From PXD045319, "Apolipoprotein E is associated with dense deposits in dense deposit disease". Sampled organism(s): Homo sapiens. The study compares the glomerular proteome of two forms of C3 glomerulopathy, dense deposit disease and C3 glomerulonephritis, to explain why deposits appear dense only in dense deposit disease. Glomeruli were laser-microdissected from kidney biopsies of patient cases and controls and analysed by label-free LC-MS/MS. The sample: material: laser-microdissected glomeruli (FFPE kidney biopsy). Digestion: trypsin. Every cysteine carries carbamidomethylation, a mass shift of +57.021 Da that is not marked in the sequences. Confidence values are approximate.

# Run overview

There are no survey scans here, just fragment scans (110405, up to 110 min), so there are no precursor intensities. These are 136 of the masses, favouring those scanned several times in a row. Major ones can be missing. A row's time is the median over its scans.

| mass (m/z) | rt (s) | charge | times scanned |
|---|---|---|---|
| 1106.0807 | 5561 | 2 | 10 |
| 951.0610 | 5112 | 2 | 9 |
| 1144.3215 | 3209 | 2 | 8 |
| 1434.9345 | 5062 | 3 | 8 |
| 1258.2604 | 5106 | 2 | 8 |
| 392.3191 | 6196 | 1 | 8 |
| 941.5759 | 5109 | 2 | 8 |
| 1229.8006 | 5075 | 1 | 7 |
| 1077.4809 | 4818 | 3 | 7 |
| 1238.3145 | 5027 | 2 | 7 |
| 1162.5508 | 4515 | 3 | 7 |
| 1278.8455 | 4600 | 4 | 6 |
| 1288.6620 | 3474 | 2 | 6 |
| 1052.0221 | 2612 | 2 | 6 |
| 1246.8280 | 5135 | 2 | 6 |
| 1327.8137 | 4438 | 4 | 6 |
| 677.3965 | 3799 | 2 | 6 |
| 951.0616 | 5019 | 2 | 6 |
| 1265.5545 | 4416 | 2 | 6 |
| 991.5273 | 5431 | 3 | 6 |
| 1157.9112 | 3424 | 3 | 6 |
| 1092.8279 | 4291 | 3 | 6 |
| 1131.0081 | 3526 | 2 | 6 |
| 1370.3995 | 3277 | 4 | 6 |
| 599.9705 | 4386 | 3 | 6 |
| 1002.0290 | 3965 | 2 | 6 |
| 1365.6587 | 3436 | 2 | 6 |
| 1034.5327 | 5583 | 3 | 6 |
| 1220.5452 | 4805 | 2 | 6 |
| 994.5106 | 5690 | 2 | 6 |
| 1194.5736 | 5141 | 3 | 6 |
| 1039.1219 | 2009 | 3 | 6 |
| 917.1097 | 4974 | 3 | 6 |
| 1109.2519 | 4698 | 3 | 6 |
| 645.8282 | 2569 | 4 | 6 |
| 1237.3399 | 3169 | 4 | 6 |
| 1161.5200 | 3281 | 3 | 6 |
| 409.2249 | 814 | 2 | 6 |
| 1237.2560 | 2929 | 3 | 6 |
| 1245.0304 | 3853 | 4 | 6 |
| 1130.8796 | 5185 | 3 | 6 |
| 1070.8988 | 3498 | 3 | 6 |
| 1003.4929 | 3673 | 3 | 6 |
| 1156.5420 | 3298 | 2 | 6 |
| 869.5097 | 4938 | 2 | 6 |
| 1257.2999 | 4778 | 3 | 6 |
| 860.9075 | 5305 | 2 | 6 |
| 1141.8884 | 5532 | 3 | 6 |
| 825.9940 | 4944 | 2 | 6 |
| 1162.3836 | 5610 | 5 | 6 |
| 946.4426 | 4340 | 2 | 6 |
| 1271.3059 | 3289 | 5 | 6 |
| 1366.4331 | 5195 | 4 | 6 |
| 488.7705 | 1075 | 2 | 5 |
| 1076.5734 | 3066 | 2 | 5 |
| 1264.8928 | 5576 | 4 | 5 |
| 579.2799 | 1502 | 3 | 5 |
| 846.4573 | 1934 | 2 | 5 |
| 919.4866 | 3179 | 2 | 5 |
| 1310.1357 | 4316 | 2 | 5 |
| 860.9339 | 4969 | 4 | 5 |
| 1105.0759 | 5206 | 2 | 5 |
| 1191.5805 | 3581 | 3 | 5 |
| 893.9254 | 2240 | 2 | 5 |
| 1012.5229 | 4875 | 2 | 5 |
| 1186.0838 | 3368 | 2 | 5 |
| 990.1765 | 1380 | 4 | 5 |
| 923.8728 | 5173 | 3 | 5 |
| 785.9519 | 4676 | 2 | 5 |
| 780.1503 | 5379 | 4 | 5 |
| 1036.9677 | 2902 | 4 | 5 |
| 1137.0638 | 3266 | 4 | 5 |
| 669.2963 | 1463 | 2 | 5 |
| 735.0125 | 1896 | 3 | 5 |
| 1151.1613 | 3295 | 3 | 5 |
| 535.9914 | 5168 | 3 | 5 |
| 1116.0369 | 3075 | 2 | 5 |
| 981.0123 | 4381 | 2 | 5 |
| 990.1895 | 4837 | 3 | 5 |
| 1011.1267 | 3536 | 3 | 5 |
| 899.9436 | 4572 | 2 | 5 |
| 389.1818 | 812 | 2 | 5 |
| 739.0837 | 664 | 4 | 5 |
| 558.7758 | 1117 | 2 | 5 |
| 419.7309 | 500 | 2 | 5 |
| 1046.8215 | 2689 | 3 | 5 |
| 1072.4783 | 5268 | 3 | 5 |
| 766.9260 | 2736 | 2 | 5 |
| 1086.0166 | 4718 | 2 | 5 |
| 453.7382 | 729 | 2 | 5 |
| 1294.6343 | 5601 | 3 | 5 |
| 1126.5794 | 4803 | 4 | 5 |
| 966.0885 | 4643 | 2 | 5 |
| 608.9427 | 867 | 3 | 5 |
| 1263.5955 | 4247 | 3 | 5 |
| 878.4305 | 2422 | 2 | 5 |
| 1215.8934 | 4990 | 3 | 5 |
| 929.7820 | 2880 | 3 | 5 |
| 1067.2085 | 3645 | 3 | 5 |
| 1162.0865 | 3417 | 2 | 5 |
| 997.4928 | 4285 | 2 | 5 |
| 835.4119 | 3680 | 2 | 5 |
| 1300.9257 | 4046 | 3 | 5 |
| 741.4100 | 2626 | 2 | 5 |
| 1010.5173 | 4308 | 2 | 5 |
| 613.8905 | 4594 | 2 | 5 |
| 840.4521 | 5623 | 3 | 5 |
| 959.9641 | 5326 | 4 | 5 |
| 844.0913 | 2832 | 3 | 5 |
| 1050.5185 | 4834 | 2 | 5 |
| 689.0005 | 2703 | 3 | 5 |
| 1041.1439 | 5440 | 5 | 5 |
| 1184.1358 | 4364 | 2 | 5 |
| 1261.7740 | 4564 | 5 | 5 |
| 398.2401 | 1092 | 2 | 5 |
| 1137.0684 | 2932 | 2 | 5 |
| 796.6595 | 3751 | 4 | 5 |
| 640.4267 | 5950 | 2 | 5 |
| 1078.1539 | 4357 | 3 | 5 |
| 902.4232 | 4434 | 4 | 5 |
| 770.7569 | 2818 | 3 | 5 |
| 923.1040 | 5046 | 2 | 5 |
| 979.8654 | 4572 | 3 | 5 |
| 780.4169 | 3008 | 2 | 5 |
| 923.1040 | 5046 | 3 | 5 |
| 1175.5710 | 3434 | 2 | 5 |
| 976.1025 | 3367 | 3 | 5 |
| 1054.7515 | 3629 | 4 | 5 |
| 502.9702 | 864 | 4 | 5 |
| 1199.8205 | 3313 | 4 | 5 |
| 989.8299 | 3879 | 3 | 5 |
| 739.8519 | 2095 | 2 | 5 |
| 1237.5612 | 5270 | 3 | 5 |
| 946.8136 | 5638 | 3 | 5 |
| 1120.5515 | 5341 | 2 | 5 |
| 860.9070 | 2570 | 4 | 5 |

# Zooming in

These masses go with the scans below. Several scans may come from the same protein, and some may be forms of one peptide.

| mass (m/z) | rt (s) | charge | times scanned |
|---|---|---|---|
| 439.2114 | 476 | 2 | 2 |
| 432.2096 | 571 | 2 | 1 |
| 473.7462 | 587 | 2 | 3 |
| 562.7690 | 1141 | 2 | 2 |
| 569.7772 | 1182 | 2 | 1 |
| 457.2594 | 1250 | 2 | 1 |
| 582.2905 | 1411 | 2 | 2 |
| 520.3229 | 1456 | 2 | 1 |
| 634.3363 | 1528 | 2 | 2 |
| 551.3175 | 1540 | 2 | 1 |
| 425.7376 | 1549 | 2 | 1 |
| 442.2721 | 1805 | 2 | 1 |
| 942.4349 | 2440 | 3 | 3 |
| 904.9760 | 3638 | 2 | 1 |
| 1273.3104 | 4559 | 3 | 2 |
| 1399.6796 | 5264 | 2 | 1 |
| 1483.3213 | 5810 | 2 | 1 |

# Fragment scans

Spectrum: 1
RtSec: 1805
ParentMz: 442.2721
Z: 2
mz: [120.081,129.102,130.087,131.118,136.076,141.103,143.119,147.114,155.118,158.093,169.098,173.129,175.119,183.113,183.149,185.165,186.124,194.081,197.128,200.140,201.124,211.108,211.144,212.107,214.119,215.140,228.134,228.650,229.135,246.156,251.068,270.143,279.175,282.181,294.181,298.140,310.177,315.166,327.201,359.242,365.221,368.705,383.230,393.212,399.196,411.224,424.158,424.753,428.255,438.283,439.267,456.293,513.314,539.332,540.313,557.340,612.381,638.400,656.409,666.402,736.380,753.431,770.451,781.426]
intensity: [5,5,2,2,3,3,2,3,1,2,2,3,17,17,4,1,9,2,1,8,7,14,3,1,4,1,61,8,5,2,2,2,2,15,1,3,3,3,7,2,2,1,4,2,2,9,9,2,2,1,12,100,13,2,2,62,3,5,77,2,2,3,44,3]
Top hit: LNVTPLAR (almost certain)
Assigned peaks:
- y4, 456.293
- y6, 656.409
- y5, 557.340
- b2, 228.134
- y7, 770.451
- y1, 175.119
- internal-VT-H2O, 183.113
- internal-PLA, 282.181
- b2-NH3, 211.108
- y4-NH3, 439.267
- internal-NV-CO, 186.124
- b4-NH3, 411.224
- a2, 200.140
- y4 2+, 228.650
- internal-VT, 201.124
- b3, 327.201
- internal-TPLA, 383.230
- internal-PL-CO, 183.149
- internal-NV, 214.119
- internal-NVT, 315.166
- y7-NH3, 753.431
- internal-VT-CO, 173.129
- internal-PL, 211.144
- b3-NH3, 310.177
- y2, 246.156
- y5-NH3, 540.313
- y3, 359.242
- y1-NH3, 158.093
- y5 2+, 279.175
- b4, 428.255
- y5-H2O, 539.332
- y4-H2O, 438.283

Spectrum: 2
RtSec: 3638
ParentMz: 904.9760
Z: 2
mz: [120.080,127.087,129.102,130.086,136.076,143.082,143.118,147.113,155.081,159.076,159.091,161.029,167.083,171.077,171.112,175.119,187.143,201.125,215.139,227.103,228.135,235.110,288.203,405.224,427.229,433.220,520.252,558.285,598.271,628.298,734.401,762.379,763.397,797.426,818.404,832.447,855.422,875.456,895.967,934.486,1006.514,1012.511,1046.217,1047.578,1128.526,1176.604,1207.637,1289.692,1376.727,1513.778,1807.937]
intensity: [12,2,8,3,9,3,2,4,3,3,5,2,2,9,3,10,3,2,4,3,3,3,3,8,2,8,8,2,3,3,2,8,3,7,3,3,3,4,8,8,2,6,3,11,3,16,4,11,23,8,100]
Top hit: [Gln->pyro-Glu]-QALHSLELHYQAFLR (almost certain)
Assigned peaks:
- y11, 1376.727
- y9, 1176.604
- imm(F), 120.080
- y8, 1047.578
- y10, 1289.692
- y1, 175.119
- imm(Y), 136.076
- y12, 1513.778
- prec-H2O 2+, 895.967
- b7, 762.379
- y7, 934.486
- b4, 433.220
- a4, 405.224
- b5, 520.252
- y6, 797.426
- b9, 1012.511
- b8, 875.456
- a2, 155.081
- y2, 288.203
- internal-SL, 201.125

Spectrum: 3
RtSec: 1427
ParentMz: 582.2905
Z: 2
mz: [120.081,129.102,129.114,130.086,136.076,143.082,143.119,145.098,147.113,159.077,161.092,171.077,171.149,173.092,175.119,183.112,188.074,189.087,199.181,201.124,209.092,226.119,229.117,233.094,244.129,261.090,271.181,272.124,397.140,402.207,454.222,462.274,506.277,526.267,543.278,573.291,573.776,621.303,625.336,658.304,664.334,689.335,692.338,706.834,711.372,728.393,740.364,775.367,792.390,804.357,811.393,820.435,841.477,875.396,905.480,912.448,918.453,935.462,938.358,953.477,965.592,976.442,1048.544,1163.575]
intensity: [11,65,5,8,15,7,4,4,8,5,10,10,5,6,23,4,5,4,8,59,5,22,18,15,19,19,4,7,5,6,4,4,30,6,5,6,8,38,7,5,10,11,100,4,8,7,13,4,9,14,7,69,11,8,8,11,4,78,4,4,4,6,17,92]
Top hit: DLDKADSMIR (almost certain)
Assigned peaks:
- y6, 692.338
- prec, 1163.575
- y8, 935.462
- y7, 820.435
- a2, 201.124
- y5, 621.303
- y4, 506.277
- y1, 175.119
- internal-DK, 244.129
- b2, 229.117
- y9, 1048.544
- prec-NH3 2+, 573.776
- y7-NH3 2+, 402.207
- imm(R), 129.114
- b5, 543.278
- b6, 658.304

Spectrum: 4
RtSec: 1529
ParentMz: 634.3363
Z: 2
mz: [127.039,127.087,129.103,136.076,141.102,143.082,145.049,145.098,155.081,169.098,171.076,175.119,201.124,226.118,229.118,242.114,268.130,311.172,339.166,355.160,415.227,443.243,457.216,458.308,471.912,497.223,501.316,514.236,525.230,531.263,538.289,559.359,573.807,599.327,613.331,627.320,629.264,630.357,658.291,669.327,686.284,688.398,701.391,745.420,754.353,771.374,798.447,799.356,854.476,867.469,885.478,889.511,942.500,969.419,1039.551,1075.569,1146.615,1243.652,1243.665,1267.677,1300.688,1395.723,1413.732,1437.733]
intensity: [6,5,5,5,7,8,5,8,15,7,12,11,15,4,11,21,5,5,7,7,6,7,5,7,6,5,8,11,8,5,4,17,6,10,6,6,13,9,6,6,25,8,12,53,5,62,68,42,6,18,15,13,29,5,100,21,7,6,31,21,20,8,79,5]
Top hit: VEPGSPAEAAALR (almost certain)
Assigned peaks:
- y11, 1039.551
- y8, 798.447
- y10, 942.500
- internal-PGS, 242.114
- y9-H2O, 867.469
- a2, 201.124
- y9, 885.478
- y7, 701.391
- y1, 175.119
- b2, 229.118
- y6, 630.357
- y5, 501.316
- internal-PGSP, 339.166
- y9 2+, 443.243
- y6-NH3, 613.331

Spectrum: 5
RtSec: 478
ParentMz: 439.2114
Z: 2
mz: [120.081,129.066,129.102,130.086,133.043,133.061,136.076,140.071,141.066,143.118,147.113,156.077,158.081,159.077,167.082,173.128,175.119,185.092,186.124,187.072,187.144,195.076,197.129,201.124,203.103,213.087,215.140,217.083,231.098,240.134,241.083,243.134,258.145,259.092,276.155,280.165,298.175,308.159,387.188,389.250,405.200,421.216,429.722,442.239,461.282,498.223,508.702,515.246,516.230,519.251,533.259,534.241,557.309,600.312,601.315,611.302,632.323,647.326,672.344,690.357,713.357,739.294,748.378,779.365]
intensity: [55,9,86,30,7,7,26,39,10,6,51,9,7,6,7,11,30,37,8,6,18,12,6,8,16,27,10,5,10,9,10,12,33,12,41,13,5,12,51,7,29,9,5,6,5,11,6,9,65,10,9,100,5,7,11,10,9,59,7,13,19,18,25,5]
Top hit: ELTEEEK (almost certain)
Assigned peaks:
- y4, 534.241
- y1-H2O, 129.102
- y4-H2O, 516.230
- y3-H2O, 387.188
- y1, 147.113
- y2, 276.155
- y2-H2O, 258.145
- y1-NH3, 130.086
- y3, 405.200
- y6, 748.378
- b2, 243.134
- a2, 215.140

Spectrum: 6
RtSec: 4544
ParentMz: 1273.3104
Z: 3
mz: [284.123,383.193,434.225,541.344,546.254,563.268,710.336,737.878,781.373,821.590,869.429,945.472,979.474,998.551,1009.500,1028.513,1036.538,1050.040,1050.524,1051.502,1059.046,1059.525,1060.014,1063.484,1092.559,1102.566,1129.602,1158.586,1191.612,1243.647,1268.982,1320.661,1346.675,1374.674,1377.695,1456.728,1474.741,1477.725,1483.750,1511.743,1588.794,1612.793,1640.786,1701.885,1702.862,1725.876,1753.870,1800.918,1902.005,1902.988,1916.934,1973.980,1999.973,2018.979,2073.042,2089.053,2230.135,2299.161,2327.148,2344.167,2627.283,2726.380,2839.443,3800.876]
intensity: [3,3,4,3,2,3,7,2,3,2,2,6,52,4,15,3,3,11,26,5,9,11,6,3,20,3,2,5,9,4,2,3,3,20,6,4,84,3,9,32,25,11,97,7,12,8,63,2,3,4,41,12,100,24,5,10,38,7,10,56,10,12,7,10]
Top hit: LGTIRPSSSVMNMHEIYTVLNPGEVLPTAFEASEK (almost certain)
Assigned peaks:
- b18-H2O, 1999.973
- b15, 1640.786
- y14, 1474.741
- b16, 1753.870
- b21, 2344.167
- y9, 979.474
- b17, 1916.934
- b20, 2230.135
- b14, 1511.743
- b19-NH3 2+, 1050.524
- y15, 1588.794
- y10, 1092.559
- b13, 1374.674
- b18 2+, 1009.500
- b25, 2726.380
- a15, 1612.793
- b19-H2O 2+, 1050.040
- b21-NH3, 2327.148
- b24, 2627.283
- a14, 1483.750
- b19 2+, 1059.046
- y11, 1191.612
- a16, 1725.876
- y16, 1701.885
- y6, 710.336
- b26, 2839.443
- y13, 1377.695
- b10, 998.551
- y4, 434.225
- b12, 1243.647
- y14-H2O, 1456.728
- b5, 541.344
- y5, 563.268
- internal-PGE, 284.123
- y7, 781.373
- internal-PGEV, 383.193
- y12, 1320.661
- y18, 1902.005
- y17, 1800.918
- b11, 1129.602
- y14 2+, 737.878
- internal-PTAFE, 546.254

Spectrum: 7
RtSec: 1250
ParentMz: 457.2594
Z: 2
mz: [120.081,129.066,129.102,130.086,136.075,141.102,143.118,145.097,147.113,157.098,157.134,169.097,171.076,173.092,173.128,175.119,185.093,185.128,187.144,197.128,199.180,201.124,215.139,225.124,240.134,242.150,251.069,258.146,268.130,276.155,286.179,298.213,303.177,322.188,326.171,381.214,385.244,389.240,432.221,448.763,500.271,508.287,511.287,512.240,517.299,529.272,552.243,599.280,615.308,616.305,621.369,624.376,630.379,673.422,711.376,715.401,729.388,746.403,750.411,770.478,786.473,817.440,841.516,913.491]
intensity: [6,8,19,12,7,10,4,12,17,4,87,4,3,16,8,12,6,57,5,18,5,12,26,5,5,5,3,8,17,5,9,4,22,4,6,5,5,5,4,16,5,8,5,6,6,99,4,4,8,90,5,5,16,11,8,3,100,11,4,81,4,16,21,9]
Top hit: ALLSPEQR (almost certain)
Assigned peaks:
- y6, 729.388
- y4, 529.272
- y5, 616.305
- a2, 157.134
- b2, 185.128
- y2, 303.177
- internal-LS, 201.124
- y1, 175.119
- internal-LS-CO, 173.128
- y6-H2O, 711.376
- internal-SP, 185.093
- b4, 385.244
- b3, 298.213
- internal-SP-CO, 157.098
- y5-NH3, 599.280
- y3, 432.221

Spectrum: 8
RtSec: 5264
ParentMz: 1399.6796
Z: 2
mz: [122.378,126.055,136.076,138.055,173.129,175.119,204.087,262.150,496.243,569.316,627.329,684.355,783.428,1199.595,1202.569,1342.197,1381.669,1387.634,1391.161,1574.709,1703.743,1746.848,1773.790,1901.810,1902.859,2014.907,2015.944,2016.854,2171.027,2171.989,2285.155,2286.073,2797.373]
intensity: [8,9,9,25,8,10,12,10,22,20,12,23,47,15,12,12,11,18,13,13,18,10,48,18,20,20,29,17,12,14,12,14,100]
Top hit: DPTSLLGVLQAEADSTSEGLEDAVHSR via the M+1 peak (highly likely)
Assigned peaks:
- y17, 1773.790
- b8, 783.428
- b7, 684.355
- b5-H2O, 496.243
- y5, 569.316
- y19, 2014.907
- y13, 1387.634
- y18, 1901.810
- y21, 2171.027
- b6, 627.329
- y2, 262.150
- y1, 175.119

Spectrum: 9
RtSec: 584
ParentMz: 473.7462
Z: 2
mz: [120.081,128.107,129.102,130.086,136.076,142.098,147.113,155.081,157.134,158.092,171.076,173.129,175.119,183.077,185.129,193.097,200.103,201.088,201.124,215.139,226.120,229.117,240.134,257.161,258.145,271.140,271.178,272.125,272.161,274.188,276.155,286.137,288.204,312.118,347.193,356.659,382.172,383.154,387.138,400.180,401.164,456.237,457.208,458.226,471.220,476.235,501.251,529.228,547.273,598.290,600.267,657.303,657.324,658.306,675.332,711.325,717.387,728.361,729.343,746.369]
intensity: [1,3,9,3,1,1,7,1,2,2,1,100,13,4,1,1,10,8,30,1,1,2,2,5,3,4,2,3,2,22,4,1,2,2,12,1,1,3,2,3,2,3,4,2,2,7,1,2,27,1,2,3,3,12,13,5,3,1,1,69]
Top hit: SLAQAEAEK (almost certain)
Assigned peaks:
- a2, 173.129
- y7, 746.369
- b2, 201.124
- y5, 547.273
- y6, 675.332
- y6-NH3, 658.306
- y3, 347.193
- internal-AQ, 200.103
- y1-H2O, 129.102
- internal-AE, 201.088
- y4, 476.235
- y1, 147.113
- internal-AQA, 271.140
- y2, 276.155
- internal-AE-H2O, 183.077
- y6-H2O, 657.324
- y1-NH3, 130.086
- internal-AEA, 272.125
- internal-AQAE, 400.180
- y2-H2O, 258.145
- b3, 272.161
- internal-AEAE, 401.164
- y4-H2O, 458.226
- internal-LA-CO, 157.134
- y7-H2O, 728.361
- internal-LA, 185.129
- y7-NH3, 729.343

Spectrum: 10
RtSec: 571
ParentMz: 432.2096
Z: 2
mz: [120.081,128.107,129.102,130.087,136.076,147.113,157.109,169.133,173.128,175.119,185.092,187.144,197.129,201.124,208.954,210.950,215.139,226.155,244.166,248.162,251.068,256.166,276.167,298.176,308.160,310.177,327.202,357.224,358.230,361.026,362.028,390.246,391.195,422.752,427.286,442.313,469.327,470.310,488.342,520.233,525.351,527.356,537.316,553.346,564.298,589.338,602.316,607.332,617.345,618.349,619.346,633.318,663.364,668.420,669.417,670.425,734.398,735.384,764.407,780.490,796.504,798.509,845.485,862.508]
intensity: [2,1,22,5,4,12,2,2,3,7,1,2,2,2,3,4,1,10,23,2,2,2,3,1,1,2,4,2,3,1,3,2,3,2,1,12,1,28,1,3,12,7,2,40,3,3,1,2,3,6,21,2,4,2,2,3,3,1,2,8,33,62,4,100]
Top hit: ETLEDTR (highly likely)
Assigned peaks:
- y1, 175.119
- y2, 276.167
- y4, 520.233
- y3, 391.195
- y1-H2O, 157.109
- y5, 633.318
- y5-H2O 2+, 308.160

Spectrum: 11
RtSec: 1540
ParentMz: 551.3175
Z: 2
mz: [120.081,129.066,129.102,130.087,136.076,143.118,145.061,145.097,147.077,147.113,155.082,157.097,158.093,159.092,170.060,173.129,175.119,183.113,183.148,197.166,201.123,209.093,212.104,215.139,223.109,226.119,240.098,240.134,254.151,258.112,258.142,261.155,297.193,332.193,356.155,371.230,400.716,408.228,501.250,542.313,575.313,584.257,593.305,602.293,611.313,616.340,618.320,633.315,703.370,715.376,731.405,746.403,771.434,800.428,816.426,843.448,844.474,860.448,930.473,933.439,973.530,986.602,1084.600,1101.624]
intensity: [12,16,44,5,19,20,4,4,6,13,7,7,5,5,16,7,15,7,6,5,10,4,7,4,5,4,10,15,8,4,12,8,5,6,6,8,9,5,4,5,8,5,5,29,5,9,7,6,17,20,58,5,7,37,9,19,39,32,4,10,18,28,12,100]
Top hit: DK[Methyl]IGVELTGR (more likely than not); alternatively D[Methyl]KIGVELTGR (less likely)
The site of the modification is ambiguous.
Assigned peaks (first sequence):
- prec, 1101.624
- y7, 731.405
- y8, 844.474
- y9, 986.602
- y1, 175.119
- b2-H2O, 240.134
- b2, 258.142
- b3, 371.230
- y5, 575.313
- y1-NH3, 158.093
- prec-H2O 2+, 542.313

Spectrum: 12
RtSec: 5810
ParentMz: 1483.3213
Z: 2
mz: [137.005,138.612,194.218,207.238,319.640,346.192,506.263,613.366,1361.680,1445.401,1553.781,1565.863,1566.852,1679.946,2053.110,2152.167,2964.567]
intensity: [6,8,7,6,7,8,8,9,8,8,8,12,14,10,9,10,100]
Top hit: VTLADITVVCTLLWLYKQVLEPSFR via the M+1 peak (about even)
Assigned peaks:
- y12, 1565.863
- y17, 2152.167
- b6, 613.366
- y16, 2053.110
- y4, 506.263

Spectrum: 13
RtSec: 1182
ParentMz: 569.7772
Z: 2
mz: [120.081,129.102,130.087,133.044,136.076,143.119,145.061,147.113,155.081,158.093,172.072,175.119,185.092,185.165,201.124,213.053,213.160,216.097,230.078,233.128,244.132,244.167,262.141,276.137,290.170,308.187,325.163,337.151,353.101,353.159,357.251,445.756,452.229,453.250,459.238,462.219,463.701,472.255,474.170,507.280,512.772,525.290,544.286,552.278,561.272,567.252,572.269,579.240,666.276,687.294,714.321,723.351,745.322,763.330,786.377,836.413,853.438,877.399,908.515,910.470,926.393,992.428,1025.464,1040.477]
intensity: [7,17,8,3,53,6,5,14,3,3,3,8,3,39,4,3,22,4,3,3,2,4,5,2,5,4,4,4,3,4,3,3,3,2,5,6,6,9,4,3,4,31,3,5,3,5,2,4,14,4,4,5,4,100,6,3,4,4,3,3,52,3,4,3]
Top hit: LVYPSCEE[Methyl]K (highly likely)
Assigned peaks:
- y6, 763.330
- imm(Y), 136.076
- y7, 926.393
- a2, 185.165
- b2, 213.160
- y1-H2O, 129.102
- y1, 147.113
- y5, 666.276
- y1-NH3, 130.087
- y7 2+, 463.701
- y2, 290.170
- y4, 579.240
- y8, 1025.464
- y6-H2O, 745.322
- imm(C(cam)), 133.044
- internal-PS, 185.092

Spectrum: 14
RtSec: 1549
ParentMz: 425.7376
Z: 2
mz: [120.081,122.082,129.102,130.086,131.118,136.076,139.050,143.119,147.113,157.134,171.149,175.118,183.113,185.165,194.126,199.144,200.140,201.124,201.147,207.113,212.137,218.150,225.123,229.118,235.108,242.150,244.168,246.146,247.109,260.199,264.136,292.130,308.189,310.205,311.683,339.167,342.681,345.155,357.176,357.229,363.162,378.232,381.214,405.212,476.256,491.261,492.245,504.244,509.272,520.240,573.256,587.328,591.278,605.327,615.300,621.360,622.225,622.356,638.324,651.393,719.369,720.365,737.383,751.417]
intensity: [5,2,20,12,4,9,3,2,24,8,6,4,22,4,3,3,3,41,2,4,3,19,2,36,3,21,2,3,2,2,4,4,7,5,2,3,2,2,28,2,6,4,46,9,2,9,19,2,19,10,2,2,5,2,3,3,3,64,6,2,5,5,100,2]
Top hit: LDLQYAK (almost certain)
Assigned peaks:
- y6, 737.383
- y5, 622.356
- y3, 381.214
- a2, 201.124
- b2, 229.118
- internal-DLQ, 357.176
- y1, 147.113
- internal-LQ, 242.150
- y1-H2O, 129.102
- y2, 218.150
- y4-NH3, 492.245
- y4, 509.272
- y1-NH3, 130.086
- internal-DLQY, 520.240
- y4-H2O, 491.261
- imm(Y), 136.076
- internal-LQY, 405.212
- y6-H2O, 719.369
- internal-QY-CO, 264.136
- internal-QY, 292.130
- internal-YA-CO, 207.113
- y2-H2O, 200.140
- internal-YA, 235.108
- y5 2+, 311.683
- y5-NH3, 605.327

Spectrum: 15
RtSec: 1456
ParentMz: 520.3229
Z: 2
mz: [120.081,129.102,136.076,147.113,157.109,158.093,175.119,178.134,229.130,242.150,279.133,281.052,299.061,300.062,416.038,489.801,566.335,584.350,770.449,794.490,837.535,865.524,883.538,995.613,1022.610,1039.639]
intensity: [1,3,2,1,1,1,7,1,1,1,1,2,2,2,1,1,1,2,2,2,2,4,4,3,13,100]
Compared with scan 1, this peptide measures about 156.10 Da heavier. Shared peaks include that scan's y1 and y7. Shifted by that mass: that scan's b4 to 584.350 (b5 here).
Top hit: RLNVTPLAR (almost certain)
Assigned peaks:
- prec, 1039.639
- y1, 175.119
- y8, 883.538
- b8, 865.524
- b5, 584.350
- y7, 770.449
- b7, 794.490
- a8, 837.535
- b5-H2O, 566.335
- y1-H2O, 157.109
- y2-NH3, 229.130
- y1-NH3, 158.093

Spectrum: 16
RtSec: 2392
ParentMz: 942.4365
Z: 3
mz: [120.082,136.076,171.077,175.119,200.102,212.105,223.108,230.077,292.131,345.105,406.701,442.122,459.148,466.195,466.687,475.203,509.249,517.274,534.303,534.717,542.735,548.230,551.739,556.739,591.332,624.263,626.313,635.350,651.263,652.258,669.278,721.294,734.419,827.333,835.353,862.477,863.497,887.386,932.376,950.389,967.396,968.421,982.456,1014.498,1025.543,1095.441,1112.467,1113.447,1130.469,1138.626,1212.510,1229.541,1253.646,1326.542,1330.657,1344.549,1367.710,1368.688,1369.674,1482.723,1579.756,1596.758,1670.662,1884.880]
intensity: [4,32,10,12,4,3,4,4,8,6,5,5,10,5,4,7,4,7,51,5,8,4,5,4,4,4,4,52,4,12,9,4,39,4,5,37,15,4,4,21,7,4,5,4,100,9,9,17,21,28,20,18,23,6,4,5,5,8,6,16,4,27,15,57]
Top hit: QATAHCPNSYVNNN[Deamidated]DIYQVTPVYR (more likely than not); alternatively QATAHCPNSYVNN[Deamidated]NDIYQVTPVYR (less likely); alternatively QATAHCPNSYVN[Deamidated]NNDIYQVTPVYR (less likely)
The site of the modification is ambiguous.
Assigned peaks (first sequence):
- y8, 1025.543
- y5, 635.350
- y4, 534.303
- y6, 734.419
- y7, 862.477
- imm(Y), 136.076
- y9, 1138.626
- y13, 1596.758
- y10, 1253.646
- b10, 1130.469
- b11-NH3, 1212.510
- b11, 1229.541
- b10-NH3, 1113.447
- y12, 1482.723
- b15-NH3, 1670.662
- y1, 175.119
- internal-NNN[Deamidated]D, 459.148
- b10-H2O, 1112.467
- b6, 669.278
- y11, 1368.688
- internal-YQ, 292.131
- y4-NH3, 517.274
- b9-H2O 2+, 475.203
- b9, 967.396
- b12-NH3, 1326.542
- internal-NN[Deamidated]D, 345.105
- b2, 200.102
- b6-H2O, 651.263
- internal-NN[Deamidated], 230.077
- b5, 509.249
- internal-PN, 212.105

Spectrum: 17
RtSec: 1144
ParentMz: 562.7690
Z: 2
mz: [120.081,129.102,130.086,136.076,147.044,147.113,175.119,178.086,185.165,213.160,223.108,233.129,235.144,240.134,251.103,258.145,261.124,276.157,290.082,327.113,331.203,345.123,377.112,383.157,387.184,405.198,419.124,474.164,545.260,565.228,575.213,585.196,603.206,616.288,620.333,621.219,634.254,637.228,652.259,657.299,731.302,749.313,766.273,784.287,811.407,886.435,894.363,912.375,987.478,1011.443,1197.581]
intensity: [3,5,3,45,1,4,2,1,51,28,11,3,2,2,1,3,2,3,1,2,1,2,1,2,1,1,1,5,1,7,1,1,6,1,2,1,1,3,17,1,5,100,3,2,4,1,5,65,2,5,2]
Relative to scan 13, this peptide measures about 14.02 Da lighter. Recurring here: scan 13's b2 and y1. Shifted by that mass: that scan's y2 to 276.157, y4 to 565.228, y5 to 652.259, y6 to 749.313, y7 to 912.375.
Top hit: LVYPSCEEK (almost certain)
Assigned peaks:
- y6, 749.313
- y7, 912.375
- a2, 185.165
- imm(Y), 136.076
- b2, 213.160
- y5, 652.259
- y4, 565.228
- internal-PSCEE, 603.206
- internal-PSCE, 474.164
- y1-H2O, 129.102
- y8, 1011.443
- y7-H2O, 894.363
- y6-H2O, 731.302
- y1, 147.113
- y1-NH3, 130.086
- y2, 276.157
- internal-YP-CO, 233.129
- y2-H2O, 258.145
- internal-PSC, 345.123
- internal-YP, 261.124
- internal-PSC-H2O, 327.113
- y3, 405.198
- y5-H2O, 634.254
- internal-CEE, 419.124
- internal-CE, 290.082
- internal-SCE, 377.112
- y3-H2O, 387.184

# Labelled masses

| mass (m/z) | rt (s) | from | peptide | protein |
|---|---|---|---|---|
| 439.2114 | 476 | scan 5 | ELTEEEK | DYNC1H1 (or a close relative) |
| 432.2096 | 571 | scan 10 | ETLEDTR | APOB |
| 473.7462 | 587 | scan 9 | SLAQAEAEK | PLEC |
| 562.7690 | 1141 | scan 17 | LVYPSCEEK | CFHR2 |
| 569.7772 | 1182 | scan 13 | LVYPSCEE[Methyl]K | CFHR2 |
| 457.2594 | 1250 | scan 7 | ALLSPEQR | BST1 |
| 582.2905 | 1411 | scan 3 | DLDKADSMIR | PLEC |
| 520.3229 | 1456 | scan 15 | RLNVTPLAR | ACAT1 |
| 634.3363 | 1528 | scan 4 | VEPGSPAEAAALR | NHERF2 |
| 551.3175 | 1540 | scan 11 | DK[Methyl]IGVELTGR (site uncertain) | APOB |
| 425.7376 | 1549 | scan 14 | LDLQYAK | PLEC |
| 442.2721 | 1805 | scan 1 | LNVTPLAR | ACAT1 |
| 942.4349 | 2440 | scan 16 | QATAHCPNSYVNNN[Deamidated]DIYQVTPVYR (site uncertain) | TINAGL1 |
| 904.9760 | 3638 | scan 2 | [Gln->pyro-Glu]-QALHSLELHYQAFLR | PLEC |
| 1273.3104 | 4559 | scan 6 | LGTIRPSSSVMNMHEIYTVLNPGEVLPTAFEASEK | TINAGL1 |
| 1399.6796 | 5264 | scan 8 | DPTSLLGVLQAEADSTSEGLEDAVHSR via the M+1 peak | INF2 |
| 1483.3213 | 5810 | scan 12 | VTLADITVVCTLLWLYKQVLEPSFR via the M+1 peak (uncertain) | EEF1G, if the peptide is right |

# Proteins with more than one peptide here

- Scans 1 and 15: 2 peptides of Acetyl-CoA acetyltransferase, mitochondrial (ACAT1, P24752). These scans cover residues 303-311 of its 427 residues.
- Scans 2, 3, 9 and 14: 4 peptides of Plectin (PLEC, Q15149). These scans cover residues 578-587, 734-740, 1061-1075 and 1793-1801 of its 4684 residues.
- Scans 6 and 16: 2 peptides of Tubulointerstitial nephritis antigen-like (TINAGL1, Q9GZM7). These scans cover residues 178-212 and 322-345 of its 467 residues.
- Scans 10 and 11: 2 peptides of Apolipoprotein B-100 (APOB, P04114). These scans cover residues 2003-2012 and 2514-2520 of its 4563 residues.